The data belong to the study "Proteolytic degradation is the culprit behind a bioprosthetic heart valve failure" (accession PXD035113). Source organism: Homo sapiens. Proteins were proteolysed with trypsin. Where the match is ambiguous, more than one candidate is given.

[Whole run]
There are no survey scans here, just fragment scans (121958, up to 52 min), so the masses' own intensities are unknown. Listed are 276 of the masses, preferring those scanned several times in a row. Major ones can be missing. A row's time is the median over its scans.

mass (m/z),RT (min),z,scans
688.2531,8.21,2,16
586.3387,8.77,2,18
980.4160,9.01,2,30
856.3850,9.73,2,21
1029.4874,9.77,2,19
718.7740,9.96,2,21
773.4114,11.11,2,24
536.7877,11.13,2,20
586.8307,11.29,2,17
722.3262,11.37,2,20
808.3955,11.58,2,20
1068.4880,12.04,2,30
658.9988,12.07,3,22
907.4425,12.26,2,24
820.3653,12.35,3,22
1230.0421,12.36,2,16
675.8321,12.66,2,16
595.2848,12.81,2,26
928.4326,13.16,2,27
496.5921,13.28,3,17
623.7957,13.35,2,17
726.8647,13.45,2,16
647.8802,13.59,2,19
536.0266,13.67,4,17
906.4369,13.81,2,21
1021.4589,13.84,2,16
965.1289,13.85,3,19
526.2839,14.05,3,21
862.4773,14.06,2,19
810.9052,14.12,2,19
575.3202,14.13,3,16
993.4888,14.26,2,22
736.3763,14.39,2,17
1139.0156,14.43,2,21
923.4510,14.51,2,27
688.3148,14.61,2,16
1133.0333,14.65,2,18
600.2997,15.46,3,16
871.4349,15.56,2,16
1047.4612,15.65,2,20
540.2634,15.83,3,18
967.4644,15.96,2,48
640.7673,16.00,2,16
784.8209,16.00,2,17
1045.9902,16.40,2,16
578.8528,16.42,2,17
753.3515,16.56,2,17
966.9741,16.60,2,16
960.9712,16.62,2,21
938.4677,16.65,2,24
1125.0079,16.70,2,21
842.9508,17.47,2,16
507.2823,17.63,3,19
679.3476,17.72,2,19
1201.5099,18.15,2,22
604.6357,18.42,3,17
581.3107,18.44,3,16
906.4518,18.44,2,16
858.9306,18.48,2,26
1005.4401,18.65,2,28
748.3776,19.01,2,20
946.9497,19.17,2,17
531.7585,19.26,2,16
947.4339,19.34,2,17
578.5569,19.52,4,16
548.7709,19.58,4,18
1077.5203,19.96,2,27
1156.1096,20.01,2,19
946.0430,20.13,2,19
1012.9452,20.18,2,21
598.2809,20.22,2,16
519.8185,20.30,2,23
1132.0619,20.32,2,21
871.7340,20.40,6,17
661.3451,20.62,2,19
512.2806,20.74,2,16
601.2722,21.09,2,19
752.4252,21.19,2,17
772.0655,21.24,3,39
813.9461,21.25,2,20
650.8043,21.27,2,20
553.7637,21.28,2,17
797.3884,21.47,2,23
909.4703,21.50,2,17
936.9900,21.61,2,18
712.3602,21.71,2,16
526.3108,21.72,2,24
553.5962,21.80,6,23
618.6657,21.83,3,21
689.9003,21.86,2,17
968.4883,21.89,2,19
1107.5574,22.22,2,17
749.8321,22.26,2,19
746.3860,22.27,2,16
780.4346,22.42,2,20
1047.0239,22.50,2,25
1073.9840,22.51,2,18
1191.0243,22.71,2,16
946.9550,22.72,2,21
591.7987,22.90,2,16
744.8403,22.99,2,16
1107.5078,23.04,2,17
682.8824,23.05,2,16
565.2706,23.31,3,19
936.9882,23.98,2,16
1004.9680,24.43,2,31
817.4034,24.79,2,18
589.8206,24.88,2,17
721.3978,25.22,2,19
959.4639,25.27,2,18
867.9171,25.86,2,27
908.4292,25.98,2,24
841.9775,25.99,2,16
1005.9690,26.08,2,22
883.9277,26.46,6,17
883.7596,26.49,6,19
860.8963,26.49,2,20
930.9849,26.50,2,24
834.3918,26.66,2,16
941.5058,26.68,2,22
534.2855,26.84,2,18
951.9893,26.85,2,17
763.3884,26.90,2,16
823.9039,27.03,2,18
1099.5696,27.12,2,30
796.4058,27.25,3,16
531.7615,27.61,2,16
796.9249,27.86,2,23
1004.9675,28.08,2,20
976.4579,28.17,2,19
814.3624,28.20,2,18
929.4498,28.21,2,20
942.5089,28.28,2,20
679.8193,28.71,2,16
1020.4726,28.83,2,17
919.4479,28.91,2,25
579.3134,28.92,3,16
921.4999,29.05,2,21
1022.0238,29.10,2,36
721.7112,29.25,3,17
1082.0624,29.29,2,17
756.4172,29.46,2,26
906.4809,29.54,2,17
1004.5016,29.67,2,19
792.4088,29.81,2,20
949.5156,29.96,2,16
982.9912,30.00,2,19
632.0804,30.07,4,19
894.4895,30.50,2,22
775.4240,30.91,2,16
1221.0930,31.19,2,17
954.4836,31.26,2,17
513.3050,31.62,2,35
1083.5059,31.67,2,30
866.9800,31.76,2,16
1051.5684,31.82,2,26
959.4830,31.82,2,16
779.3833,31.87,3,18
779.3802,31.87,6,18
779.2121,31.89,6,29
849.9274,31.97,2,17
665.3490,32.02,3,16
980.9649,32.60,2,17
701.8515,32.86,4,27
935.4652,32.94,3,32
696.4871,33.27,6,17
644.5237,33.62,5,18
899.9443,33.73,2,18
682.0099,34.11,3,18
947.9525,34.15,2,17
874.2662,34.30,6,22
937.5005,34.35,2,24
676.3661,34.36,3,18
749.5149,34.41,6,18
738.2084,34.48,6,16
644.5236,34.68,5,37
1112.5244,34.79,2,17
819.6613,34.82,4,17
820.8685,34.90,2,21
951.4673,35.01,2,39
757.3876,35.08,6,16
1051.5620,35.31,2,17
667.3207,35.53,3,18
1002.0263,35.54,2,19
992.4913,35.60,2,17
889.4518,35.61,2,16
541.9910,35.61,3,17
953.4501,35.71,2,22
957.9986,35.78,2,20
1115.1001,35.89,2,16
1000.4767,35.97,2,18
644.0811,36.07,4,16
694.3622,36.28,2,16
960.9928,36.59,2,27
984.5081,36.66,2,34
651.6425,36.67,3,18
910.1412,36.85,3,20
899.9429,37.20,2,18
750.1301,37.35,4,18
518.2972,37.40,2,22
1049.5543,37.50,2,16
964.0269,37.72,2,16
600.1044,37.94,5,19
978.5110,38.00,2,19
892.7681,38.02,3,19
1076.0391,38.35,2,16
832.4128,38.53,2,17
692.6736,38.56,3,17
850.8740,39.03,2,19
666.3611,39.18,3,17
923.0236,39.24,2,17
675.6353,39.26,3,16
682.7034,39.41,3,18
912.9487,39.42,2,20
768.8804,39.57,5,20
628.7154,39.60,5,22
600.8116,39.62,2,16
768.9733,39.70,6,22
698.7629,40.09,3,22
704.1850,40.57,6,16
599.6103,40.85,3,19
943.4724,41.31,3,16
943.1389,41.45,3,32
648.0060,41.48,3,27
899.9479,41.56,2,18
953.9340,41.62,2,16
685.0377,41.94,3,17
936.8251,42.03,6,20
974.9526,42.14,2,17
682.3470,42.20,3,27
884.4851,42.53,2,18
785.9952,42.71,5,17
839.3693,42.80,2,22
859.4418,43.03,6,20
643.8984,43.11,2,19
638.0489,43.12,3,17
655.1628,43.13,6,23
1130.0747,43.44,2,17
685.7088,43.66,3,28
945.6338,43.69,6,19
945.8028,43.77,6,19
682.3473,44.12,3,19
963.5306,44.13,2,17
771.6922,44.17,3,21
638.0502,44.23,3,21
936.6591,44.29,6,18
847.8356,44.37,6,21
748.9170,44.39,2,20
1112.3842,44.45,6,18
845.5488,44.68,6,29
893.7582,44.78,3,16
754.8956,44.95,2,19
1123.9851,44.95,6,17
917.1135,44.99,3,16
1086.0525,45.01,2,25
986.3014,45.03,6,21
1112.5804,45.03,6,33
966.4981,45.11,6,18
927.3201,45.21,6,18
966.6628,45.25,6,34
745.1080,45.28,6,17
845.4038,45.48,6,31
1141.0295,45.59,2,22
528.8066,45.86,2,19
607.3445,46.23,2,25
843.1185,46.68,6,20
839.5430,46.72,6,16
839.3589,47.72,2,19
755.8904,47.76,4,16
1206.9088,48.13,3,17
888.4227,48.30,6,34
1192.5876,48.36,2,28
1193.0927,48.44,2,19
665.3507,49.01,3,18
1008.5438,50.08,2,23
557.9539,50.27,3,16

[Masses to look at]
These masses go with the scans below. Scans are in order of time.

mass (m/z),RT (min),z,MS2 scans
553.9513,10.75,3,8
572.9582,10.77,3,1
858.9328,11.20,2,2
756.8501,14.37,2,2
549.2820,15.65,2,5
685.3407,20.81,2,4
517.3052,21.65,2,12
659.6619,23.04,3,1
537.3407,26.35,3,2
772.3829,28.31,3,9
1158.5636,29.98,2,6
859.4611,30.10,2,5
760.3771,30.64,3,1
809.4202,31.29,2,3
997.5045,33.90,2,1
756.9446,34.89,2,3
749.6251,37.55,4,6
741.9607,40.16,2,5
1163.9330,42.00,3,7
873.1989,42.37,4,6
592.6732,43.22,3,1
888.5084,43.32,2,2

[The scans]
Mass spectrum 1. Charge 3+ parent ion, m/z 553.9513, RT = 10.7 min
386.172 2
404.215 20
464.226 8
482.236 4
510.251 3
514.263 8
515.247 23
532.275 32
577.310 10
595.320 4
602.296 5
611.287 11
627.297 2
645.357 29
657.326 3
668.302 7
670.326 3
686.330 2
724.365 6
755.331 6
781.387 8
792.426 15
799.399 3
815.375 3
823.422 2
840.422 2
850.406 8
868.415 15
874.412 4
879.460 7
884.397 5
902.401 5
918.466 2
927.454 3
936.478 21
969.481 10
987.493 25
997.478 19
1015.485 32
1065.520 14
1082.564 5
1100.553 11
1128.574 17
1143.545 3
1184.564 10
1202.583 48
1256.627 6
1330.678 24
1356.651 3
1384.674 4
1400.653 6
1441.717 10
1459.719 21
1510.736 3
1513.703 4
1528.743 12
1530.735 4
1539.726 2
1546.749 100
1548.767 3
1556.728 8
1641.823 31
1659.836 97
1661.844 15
Proposed sequence: LSEKHEGSFIQGAEK (99%)
Assigned peaks: y4 (404.22) | y5 (532.28) | y6 (645.36) | y7 (792.43) | y8 (879.46) | y9 (936.48) | y10 (1065.52) | y11 (1202.58) | y12 (1330.68) | y13 (1459.72) | y14 (1546.75) | b5 (595.32) | b6 (724.37) | b7 (781.39) | b8 (868.42) | b9 (1015.49) | b10 (1128.57) | b11 (1256.63) | b12²⁺ (657.33) | b13 (1384.67) | y5-H2O (514.26) | y5-NH3 (515.25) | y9-H2O (918.47) | y11-H2O (1184.56) | y13-H2O (1441.72) | y14-H2O (1528.74) | b5-H2O (577.31) | b8-H2O (850.41) | b9-H2O (997.48) | a8 (840.42) | a9 (987.49) | prec (1659.84) | internal SEKH (482.24)

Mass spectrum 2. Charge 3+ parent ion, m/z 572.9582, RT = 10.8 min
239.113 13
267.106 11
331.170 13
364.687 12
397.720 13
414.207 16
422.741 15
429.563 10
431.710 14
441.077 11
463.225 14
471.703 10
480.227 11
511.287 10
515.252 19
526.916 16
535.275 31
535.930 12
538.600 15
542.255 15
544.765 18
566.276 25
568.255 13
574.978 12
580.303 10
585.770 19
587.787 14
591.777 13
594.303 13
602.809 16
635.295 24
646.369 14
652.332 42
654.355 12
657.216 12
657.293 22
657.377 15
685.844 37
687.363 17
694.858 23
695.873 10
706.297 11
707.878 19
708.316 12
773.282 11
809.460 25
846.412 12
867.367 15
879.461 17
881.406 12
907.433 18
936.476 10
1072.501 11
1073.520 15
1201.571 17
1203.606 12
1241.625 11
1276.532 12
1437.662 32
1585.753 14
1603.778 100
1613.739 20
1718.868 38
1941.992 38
Proposed sequence: [+57.0215]-LSEKHEGSFIQGAEK (50%); alternatively LSEKH[+57.0215]EGSFIQGAEK (10%); alternatively LSEK[+57.0215]HEGSFIQGAEK (5%); alternatively other (35%)
Too few site-determining ions to place the modification firmly.
Assigned peaks (best match): y8 (879.46) | y9 (936.48) | b5 (652.33) | b8²⁺ (463.23) | b9 (1072.50) | b12²⁺ (685.84) | y5-NH3 (515.25) | b8-H2O (907.43)

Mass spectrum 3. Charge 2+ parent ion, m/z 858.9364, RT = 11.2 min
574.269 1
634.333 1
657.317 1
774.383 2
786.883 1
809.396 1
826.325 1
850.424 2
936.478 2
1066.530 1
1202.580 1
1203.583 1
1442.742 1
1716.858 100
Proposed sequence: [+57.0215]-LSEKHEGSFIQGAEK (25%); alternatively LSEK[+57.0215]HEGSFIQGAEK (10%); alternatively other (65%)
Too few site-determining ions to place the modification firmly.
Assigned peaks (best match): y9 (936.48) | y11 (1202.58) | b11²⁺ (657.32) | b5-H2O (634.33) | prec-NH3²⁺ (850.42) | prec (1716.86) | y11 isotope (1203.58)

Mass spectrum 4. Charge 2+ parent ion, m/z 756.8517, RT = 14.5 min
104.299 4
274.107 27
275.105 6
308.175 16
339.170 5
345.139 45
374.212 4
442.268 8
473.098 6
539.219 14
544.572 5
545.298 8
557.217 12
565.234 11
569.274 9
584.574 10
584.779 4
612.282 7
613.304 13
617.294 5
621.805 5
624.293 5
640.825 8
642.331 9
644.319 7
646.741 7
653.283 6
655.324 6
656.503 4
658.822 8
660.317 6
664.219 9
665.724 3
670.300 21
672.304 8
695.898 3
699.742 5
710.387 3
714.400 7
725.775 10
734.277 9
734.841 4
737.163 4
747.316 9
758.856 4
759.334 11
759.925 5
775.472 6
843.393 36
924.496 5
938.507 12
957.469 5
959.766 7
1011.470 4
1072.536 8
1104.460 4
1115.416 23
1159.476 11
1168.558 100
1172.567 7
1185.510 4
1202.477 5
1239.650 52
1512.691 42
Proposed sequence: [+57.0215]-TDAPDLPEENQAR (60%); alternatively TD[+57.0215]APDLPEENQAR (15%); alternatively other (25%)
Too few site-determining ions to place the modification firmly.
Assigned peaks (best match): y3 (374.21) | y5 (617.29) | y7 (843.39) | y10 (1168.56) | y10²⁺ (584.78) | b3 (345.14) | b5 (557.22) | b6 (670.30) | prec (1512.69)

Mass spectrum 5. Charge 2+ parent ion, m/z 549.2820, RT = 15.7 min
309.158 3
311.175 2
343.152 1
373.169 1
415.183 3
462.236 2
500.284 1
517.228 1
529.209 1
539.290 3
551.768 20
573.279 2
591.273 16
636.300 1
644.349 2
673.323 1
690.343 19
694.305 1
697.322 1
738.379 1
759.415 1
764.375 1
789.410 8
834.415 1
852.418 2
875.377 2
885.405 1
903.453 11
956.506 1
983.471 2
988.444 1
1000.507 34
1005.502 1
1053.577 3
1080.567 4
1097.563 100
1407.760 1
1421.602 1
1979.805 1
Proposed sequence: PPNVVEESAR (99%)
Assigned peaks: y4 (462.24) | y5 (591.27) | y6 (690.34) | y7 (789.41) | y8 (903.45) | y9 (1000.51) | b3 (309.16) | b8 (852.42) | y6-NH3 (673.32) | y9-NH3 (983.47) | prec (1097.56)

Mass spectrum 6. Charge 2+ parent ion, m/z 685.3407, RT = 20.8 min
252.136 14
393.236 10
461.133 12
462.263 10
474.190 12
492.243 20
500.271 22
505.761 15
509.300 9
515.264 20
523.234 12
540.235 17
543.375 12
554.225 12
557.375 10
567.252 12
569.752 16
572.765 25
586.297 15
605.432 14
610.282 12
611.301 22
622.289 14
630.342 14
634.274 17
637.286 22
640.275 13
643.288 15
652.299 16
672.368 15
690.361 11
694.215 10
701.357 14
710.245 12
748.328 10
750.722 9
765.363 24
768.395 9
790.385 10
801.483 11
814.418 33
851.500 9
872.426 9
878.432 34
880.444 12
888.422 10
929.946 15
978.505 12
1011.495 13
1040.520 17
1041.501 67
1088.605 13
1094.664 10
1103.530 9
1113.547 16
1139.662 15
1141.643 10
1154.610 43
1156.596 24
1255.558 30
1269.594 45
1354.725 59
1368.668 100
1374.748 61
Proposed sequence: NTLYLQM[+15.9949]N[+0.9840]SLR (95%)
Assigned peaks: y5 (637.29) | y6 (765.36) | y7 (878.43) | y8 (1041.50) | y9 (1154.61) | b4 (492.24) | y6-CH4SO (701.36) | y6-NH3 (748.33)

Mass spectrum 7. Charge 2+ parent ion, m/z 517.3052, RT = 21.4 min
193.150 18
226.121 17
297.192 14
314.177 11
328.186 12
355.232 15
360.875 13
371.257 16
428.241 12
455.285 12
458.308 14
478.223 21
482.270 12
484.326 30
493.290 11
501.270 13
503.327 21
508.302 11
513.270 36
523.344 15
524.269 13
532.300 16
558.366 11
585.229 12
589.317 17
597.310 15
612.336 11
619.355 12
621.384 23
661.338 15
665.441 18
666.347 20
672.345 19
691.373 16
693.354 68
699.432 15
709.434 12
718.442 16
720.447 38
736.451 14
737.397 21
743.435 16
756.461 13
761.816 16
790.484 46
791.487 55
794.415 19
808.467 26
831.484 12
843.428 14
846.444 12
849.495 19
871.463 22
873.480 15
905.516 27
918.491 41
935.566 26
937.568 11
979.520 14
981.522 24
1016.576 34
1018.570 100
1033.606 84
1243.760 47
Proposed sequence: KPEAPPAKVP (40%); alternatively other (60%)
Assigned peaks: y8 (808.47) | y9 (905.52) | b7 (691.37) | prec-H2O²⁺ (508.30) | prec (1033.61)

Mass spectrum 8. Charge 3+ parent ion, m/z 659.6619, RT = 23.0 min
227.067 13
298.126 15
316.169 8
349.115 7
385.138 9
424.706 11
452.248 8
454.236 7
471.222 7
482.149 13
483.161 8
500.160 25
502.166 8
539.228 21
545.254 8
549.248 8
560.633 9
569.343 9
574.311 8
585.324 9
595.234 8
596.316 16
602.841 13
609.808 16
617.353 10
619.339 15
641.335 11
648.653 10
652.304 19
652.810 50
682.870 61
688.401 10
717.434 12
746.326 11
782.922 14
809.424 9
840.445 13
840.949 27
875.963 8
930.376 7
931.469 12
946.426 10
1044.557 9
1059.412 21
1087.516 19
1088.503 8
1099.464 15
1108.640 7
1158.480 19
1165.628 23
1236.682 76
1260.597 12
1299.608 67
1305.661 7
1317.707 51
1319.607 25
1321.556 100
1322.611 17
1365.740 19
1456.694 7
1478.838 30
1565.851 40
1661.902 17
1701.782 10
Proposed sequence: EN[-17.0265]ADSLQASLRPHADELK (40%); alternatively other (60%)
Assigned peaks: y7 (809.42) | y10 (1165.63) | y11 (1236.68) | y12²⁺ (682.87) | y14²⁺ (782.92) | y15²⁺ (840.45) | y15³⁺ (560.63) | y16²⁺ (875.96) | b2 (227.07) | b5 (500.16) | y10-H2O²⁺ (574.31) | b5-H2O (482.15) | b6-H2O (595.23) | b14-NH3 (1456.69)

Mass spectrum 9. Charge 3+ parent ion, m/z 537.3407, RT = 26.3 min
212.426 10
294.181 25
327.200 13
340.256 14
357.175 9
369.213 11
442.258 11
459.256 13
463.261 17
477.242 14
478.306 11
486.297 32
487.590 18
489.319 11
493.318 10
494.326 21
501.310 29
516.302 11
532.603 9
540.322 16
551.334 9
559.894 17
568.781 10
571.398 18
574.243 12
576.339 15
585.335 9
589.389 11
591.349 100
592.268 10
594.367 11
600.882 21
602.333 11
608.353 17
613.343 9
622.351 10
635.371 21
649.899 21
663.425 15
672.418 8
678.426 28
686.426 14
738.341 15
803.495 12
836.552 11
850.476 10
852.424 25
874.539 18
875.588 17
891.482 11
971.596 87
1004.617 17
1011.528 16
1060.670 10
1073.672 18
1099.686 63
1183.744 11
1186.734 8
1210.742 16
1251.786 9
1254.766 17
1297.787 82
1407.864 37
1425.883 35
Proposed sequence: ALKPTKPGLLPSLFK (99%)
Assigned peaks: y2 (294.18) | y5 (591.35) | y8 (874.54) | y9 (971.60) | y9²⁺ (486.30) | y10 (1099.69) | y12 (1297.79) | y13 (1425.88) | y6-H2O (686.43) | y13-H2O (1407.86) | b5-H2O (493.32) | internal KPT (327.20)

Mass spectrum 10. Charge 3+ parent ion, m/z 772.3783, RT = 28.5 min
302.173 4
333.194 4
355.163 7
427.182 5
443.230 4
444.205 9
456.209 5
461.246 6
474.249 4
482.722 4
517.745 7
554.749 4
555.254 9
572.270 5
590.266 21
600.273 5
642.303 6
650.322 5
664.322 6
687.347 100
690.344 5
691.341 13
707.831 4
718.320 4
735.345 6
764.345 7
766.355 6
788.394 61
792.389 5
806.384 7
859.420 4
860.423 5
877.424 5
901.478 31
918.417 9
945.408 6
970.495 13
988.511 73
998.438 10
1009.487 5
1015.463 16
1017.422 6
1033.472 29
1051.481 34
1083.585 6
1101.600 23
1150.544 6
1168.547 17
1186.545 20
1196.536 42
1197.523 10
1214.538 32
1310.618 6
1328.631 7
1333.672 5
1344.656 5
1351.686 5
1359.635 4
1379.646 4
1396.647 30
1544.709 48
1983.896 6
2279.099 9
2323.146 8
Proposed sequence: QSNNKYAASSYLSLTPEQWK (90%)
Assigned peaks: y2 (333.19) | y3 (461.25) | y5 (687.35) | y6 (788.39) | y7 (901.48) | y8 (988.51) | y9 (1101.60) | y11 (1351.69) | b5 (572.27) | b6 (735.35) | b7 (806.38) | b8 (877.42) | b9²⁺ (482.72) | b10 (1051.48) | b11 (1214.54) | b12²⁺ (664.32) | b13²⁺ (707.83) | y8-H2O (970.50) | y9-H2O (1083.59) | y11-H2O (1333.67) | b5-NH3 (555.25) | b6-NH3 (718.32) | b8-H2O (859.42) | b10-H2O (1033.47) | b11-H2O (1196.54) | b11-NH3 (1197.52) | b12-NH3 (1310.62) | b13-H2O (1396.65) | a11 (1186.55) | internal SLT (302.17) | internal PEQ (355.16) | internal TPEQ (456.21)

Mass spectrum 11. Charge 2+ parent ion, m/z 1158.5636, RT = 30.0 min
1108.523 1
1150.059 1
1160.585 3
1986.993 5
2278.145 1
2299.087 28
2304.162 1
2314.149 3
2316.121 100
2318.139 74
Proposed sequence: QSNN[+0.9840]KYAASSYLSLTPEQWK (30%); alternatively QSN[+0.9840]NKYAASSYLSLTPEQWK (10%); alternatively QSNNKYAASSYLSLTPEQ[+0.9840]WK (5%); alternatively other (55%)
Too few site-determining ions to place the modification firmly.
Assigned peaks (best match): y17 (1986.99) | prec-NH3²⁺ (1150.06) | prec (2316.12)

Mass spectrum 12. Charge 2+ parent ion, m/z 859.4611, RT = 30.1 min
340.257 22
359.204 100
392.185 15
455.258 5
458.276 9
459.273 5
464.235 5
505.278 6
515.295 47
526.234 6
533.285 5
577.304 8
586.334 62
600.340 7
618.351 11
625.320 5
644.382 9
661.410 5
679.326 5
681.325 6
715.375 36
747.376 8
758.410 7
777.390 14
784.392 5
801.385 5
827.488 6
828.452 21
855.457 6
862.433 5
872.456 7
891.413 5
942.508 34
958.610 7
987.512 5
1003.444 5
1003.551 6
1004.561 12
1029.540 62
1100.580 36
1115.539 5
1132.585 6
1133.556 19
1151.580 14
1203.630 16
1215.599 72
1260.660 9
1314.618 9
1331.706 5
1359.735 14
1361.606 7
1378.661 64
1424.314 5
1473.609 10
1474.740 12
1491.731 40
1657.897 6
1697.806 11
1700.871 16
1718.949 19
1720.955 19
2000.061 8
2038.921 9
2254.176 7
Proposed sequence: ILLMDNNKLNSLDSK (85%); alternatively other (15%)
Assigned peaks: y10 (1132.59) | y12 (1378.66) | y13 (1491.73) | b3 (340.26) | b5 (586.33) | b8 (942.51) | y7-H2O (758.41) | y12-NH3²⁺ (681.33) | y13-NH3 (1474.74) | b14-H2O²⁺ (777.39)

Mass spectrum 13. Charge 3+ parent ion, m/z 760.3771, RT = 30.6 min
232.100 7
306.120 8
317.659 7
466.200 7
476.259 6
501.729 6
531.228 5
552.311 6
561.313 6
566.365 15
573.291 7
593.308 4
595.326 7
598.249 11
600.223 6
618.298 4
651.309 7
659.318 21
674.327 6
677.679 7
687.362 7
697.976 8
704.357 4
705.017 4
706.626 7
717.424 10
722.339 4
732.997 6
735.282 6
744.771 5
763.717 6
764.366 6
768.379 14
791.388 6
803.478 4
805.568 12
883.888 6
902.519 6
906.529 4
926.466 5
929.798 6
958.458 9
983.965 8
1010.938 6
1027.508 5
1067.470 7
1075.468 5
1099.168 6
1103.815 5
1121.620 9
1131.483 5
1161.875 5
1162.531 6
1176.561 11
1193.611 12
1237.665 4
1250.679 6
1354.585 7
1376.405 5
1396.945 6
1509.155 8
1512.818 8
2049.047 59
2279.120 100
Proposed sequence: TEHYEEQIEAFK[+57.0215]SIIQEK (30%); alternatively other (70%)
Assigned peaks: y6 (717.42) | y7 (902.52) | y16 (2049.05) | b4 (531.23) | y9-NH3²⁺ (552.31) | prec (2279.12)

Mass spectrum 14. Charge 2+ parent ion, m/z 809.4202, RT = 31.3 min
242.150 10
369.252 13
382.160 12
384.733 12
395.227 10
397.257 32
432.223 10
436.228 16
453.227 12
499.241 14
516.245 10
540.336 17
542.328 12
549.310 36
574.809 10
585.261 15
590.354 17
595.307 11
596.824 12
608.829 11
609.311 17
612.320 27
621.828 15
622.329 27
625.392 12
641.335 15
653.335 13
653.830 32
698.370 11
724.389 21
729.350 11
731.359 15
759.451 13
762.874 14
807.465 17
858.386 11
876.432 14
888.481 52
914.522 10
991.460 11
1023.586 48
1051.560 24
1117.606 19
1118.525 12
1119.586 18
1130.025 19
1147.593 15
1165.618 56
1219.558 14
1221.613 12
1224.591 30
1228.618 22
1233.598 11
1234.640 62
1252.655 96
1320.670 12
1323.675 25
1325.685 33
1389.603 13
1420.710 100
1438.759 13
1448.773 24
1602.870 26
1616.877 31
Proposed sequence: ALNHLPLEYNSALY (99%)
Assigned peaks: y4 (453.23) | b4 (436.23) | b5 (549.31) | b7 (759.45) | b8 (888.48) | b9 (1051.56) | b10 (1165.62) | b11 (1252.66) | b12 (1323.68) | b10-H2O (1147.59) | b11-H2O (1234.64) | b12-H2O²⁺ (653.34) | b12-NH3²⁺ (653.83)

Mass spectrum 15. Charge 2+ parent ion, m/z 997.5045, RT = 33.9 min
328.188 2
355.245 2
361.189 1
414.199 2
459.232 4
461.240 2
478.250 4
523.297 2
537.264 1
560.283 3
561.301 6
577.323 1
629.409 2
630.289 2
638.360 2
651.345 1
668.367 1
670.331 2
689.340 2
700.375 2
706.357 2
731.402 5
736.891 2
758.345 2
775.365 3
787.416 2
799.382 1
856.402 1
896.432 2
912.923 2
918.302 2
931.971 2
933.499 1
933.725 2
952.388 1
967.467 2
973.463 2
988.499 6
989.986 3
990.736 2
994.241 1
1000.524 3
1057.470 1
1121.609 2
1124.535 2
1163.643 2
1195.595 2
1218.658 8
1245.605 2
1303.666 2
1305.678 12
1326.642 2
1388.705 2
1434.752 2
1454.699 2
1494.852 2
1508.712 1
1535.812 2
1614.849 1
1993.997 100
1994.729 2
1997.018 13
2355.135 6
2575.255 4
Proposed sequence: LGIANAQMDFQVEVTTEK (90%)
Assigned peaks: y4 (478.25) | y5 (577.32) | y6 (706.36) | y8 (933.50) | y10 (1195.60) | y11 (1326.64) | y12 (1454.70) | b7 (668.37) | y5-NH3 (560.28) | y6-NH3 (689.34) | y7-H2O (787.42) | y13-NH3 (1508.71) | y17-H2O²⁺ (931.97) | b6-NH3 (523.30) | b7-NH3 (651.35) | b9-H2O (896.43) | prec-H2O²⁺ (988.50) | prec (1994.00)

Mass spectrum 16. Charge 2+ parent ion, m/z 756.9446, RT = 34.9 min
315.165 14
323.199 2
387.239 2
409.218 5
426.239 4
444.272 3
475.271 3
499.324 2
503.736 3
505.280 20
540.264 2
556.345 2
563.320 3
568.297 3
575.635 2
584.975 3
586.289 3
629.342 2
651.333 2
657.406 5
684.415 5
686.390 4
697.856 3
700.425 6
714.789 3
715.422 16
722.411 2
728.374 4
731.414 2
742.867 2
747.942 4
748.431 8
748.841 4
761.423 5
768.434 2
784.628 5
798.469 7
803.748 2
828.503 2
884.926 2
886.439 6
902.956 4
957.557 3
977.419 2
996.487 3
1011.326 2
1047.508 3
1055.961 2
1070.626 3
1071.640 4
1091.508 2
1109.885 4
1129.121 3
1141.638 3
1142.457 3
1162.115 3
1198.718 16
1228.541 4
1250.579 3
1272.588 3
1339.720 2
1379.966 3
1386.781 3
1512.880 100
Proposed sequence: NSLKIEIPLPFGGK (90%)
Assigned peaks: y5 (505.28) | y7 (715.42) | y8 (828.50) | y9 (957.56) | y10 (1070.63) | y11 (1198.72) | b3 (315.17) | b5 (556.35) | b7 (798.47) | b4-NH3 (426.24) | prec-H2O²⁺ (747.94) | prec-NH3²⁺ (748.43) | prec (1512.88)

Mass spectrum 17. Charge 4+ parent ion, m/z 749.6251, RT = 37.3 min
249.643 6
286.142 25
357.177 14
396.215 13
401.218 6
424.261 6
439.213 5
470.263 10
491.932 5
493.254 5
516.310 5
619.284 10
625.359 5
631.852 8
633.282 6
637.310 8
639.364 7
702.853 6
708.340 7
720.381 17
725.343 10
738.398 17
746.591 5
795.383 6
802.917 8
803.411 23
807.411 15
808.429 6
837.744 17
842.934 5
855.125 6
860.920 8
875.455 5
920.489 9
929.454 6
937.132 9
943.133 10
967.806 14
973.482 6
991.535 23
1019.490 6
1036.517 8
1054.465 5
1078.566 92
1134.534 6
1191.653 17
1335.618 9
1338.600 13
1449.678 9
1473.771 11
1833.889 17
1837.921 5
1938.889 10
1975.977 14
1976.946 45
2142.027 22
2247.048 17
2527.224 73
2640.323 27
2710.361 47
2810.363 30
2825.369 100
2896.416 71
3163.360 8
Proposed sequence: VADALTN[-17.0265]AVAH[+15.9949]VDDMPNALSALSDLHAHK (15%); alternatively VADALTN[-17.0265]AVAHVDDM[+15.9949]PNALSALSDLHAHK (15%); alternatively other (70%)
Too few site-determining ions to place the modification firmly.
Assigned peaks (best match): y6 (720.38) | y7 (807.41) | y8 (920.49) | y9 (991.54) | y10 (1078.57) | y11 (1191.65) | y12²⁺ (631.85) | y14 (1473.77) | y14³⁺ (491.93) | y15²⁺ (802.92) | y26 (2710.36) | y27 (2825.37) | y28 (2896.42) | b3 (286.14) | b4 (357.18) | b5 (470.26)

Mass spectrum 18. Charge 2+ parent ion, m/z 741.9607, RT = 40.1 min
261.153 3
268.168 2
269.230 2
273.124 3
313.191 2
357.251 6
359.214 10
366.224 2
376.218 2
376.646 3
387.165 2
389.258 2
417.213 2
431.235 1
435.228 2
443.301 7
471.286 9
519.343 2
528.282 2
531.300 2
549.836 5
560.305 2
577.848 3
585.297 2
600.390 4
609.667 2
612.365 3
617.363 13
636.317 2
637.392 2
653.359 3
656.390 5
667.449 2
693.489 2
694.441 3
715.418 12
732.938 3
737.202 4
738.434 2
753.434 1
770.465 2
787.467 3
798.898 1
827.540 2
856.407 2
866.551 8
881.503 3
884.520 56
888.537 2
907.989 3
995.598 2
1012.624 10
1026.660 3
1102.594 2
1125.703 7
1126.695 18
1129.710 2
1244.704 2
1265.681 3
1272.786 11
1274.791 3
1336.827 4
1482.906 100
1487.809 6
Proposed sequence: PLFLKPGIPYPIK (99%)
Assigned peaks: y3 (357.25) | y5 (617.36) | y7 (787.47) | y8 (884.52) | y9 (1012.62) | y10 (1125.70) | y11 (1272.79) | b8 (866.55) | b11²⁺ (612.37) | b12 (1336.83) | y9-NH3 (995.60) | prec-H2O²⁺ (732.94) | prec (1482.91) | internal PGI (268.17) | internal FLK (389.26) | internal PGIPY (528.28)

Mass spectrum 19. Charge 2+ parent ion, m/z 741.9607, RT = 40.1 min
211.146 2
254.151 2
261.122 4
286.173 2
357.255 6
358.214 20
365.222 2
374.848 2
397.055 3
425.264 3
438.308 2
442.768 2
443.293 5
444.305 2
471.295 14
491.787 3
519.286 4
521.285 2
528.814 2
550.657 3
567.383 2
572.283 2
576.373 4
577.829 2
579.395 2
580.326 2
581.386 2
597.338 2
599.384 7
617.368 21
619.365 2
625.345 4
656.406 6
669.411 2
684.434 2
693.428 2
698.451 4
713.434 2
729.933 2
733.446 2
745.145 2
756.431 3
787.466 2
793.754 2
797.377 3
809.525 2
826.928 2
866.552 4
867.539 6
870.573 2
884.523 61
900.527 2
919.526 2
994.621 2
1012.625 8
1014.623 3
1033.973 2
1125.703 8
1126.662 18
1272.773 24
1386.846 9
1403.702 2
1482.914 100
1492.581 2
Same precursor as scan 18 and at about the same time. The peaks in common include scan 18's b8, y3, y5, y7, y8, y9, y10 and y11.
Proposed sequence: PLFLKPGIPYPIK (99%)
Assigned peaks: y3 (357.26) | y5 (617.37) | y7 (787.47) | y8 (884.52) | y8²⁺ (442.77) | y9 (1012.63) | y10 (1125.70) | y11 (1272.77) | y12²⁺ (693.43) | b2 (211.15) | b3 (358.21) | b4 (471.30) | b5 (599.38) | b8 (866.55) | b10 (1126.66) | y6-NH3 (713.43) | b5-H2O (581.39) | b8-NH3²⁺ (425.26) | prec-NH3²⁺ (733.45) | prec (1482.91) | internal PY (261.12)

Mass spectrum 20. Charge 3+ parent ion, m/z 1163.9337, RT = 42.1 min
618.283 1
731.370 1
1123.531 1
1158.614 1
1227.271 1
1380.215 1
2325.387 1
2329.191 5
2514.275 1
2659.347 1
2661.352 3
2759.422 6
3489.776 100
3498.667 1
Proposed sequence: DQFNLIVFSTEATQWRPSLVPASAENVN[+0.9840]KAR (25%); alternatively DQFNLIVFSTEATQWRPSLVPASAEN[+0.9840]VNKAR (25%); alternatively other (50%)
Too few site-determining ions to place the modification firmly.
Assigned peaks (best match): y25 (2759.42) | y25²⁺ (1380.22) | b5 (618.28) | b6 (731.37) | b24 (2659.35) | prec (3489.78)

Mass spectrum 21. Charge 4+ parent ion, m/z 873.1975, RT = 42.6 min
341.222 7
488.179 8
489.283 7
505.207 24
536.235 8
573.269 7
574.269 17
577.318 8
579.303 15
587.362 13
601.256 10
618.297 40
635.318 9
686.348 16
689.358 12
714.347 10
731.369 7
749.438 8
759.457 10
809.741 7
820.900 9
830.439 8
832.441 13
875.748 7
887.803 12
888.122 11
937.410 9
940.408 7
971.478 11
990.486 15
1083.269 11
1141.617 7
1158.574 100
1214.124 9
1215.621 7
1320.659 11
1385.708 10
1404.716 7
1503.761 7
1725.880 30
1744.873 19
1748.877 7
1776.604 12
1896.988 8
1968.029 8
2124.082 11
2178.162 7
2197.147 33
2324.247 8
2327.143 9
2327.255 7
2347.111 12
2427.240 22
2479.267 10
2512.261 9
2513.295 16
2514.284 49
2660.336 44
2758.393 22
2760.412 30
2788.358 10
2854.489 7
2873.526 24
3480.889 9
Proposed sequence: DQFNLIVFSTEATQWRPSLVPASAEN[+0.9840]VNKAR (70%); alternatively DQFNLIVFSTEATQWRPSLVPASAENVN[+0.9840]KAR (15%); alternatively other (15%)
Too few site-determining ions to place the modification firmly.
Assigned peaks (best match): y5 (587.36) | y11²⁺ (579.30) | y23 (2513.30) | y24 (2660.34) | b4 (505.21) | b5 (618.30) | b6 (731.37) | b7 (830.44) | b21²⁺ (1215.62) | b25 (2788.36) | y9-H2O (971.48) | y20-H2O (2178.16) | y26-H2O (2854.49) | b4-NH3 (488.18) | b5-NH3 (601.26) | b6-NH3 (714.35) | b20-NH3²⁺ (1158.57) | b25-H2O²⁺ (1385.71) | a25 (2760.41)

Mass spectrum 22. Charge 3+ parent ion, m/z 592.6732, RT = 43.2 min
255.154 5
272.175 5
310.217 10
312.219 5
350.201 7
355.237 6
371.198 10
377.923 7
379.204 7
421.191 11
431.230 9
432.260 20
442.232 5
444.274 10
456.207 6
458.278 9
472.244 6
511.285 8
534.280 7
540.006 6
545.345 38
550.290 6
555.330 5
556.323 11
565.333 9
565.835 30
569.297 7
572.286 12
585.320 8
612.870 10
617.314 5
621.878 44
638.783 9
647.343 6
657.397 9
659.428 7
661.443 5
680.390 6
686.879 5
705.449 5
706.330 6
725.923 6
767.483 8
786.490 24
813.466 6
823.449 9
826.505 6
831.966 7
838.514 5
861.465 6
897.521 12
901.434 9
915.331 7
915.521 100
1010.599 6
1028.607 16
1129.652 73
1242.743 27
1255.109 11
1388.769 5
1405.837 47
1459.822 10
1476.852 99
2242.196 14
Proposed sequence: LWAYLTIEQLLEKR (99%)
Assigned peaks: y3 (432.26) | y4 (545.35) | y6 (786.49) | y7 (915.52) | y8 (1028.61) | y9 (1129.65) | y9²⁺ (565.33) | y10 (1242.74) | y10²⁺ (621.88) | y12 (1476.85) | y13²⁺ (831.97) | b4 (534.28) | b5 (647.34) | y7-H2O (897.52) | y8-H2O (1010.60) | y9-H2O²⁺ (556.32) | y10-H2O²⁺ (612.87) | y11-NH3 (1388.77) | y12-NH3 (1459.82) | y13-NH3²⁺ (823.45) | a2 (272.18) | internal QLL (355.24) | internal WAY (421.19) | internal TIEQ (472.24)

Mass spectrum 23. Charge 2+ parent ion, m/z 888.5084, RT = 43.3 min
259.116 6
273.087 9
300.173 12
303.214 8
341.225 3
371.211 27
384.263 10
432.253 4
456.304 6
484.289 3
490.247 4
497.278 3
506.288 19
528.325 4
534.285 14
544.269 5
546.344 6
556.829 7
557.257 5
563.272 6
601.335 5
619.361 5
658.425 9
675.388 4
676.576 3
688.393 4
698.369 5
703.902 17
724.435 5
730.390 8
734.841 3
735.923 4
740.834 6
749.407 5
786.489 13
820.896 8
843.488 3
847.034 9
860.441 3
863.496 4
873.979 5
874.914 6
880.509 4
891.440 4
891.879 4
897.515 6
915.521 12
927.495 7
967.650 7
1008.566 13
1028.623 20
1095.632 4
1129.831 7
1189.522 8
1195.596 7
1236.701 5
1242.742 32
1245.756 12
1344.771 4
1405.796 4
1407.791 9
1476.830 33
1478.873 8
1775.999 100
Same neutral mass as scan 22, at another charge and at about the same time. Shared peaks include that scan's y3, y6, y7, y8, y10 and y12.
Proposed sequence: LWAYLTIEQLLEKR (99%)
Assigned peaks: y2 (303.21) | y3 (432.25) | y5 (658.43) | y6 (786.49) | y7 (915.52) | y8 (1028.62) | y10 (1242.74) | y11 (1405.80) | y12 (1476.83) | b2 (300.17) | b3 (371.21) | b11 (1344.77) | y7-H2O (897.52) | y8-NH3²⁺ (506.29) | y9-NH3²⁺ (556.83) | b6-H2O (730.39) | b7-H2O (843.49) | prec (1776.00)

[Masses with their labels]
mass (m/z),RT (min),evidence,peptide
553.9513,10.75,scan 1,LSEKHEGSFIQGAEK
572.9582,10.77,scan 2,[+57.0215]-LSEKHEGSFIQGAEK (only a guess)
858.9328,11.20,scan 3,[+57.0215]-LSEKHEGSFIQGAEK (only a guess)
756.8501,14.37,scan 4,[+57.0215]-TDAPDLPEENQAR (uncertain)
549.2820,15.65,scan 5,PPNVVEESAR
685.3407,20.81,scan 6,NTLYLQM[+15.9949]N[+0.9840]SLR
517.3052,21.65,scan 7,KPEAPPAKVP (only a guess)
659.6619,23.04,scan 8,EN[-17.0265]ADSLQASLRPHADELK (only a guess)
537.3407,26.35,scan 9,ALKPTKPGLLPSLFK
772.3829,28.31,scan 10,QSNNKYAASSYLSLTPEQWK
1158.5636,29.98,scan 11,QSNN[+0.9840]KYAASSYLSLTPEQWK (only a guess)
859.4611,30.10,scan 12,ILLMDNNKLNSLDSK
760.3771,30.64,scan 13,TEHYEEQIEAFK[+57.0215]SIIQEK (only a guess)
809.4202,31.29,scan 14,ALNHLPLEYNSALY
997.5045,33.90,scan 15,LGIANAQMDFQVEVTTEK
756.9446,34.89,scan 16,NSLKIEIPLPFGGK
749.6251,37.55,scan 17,VADALTN[-17.0265]AVAH[+15.9949]VDDMPNALSALSDLHAHK (only a guess)
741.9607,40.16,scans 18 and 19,PLFLKPGIPYPIK
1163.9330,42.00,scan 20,DQFNLIVFSTEATQWRPSLVPASAENVN[+0.9840]KAR (only a guess)
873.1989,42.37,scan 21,DQFNLIVFSTEATQWRPSLVPASAEN[+0.9840]VNKAR (site uncertain)
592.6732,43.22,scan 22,LWAYLTIEQLLEKR
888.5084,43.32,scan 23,LWAYLTIEQLLEKR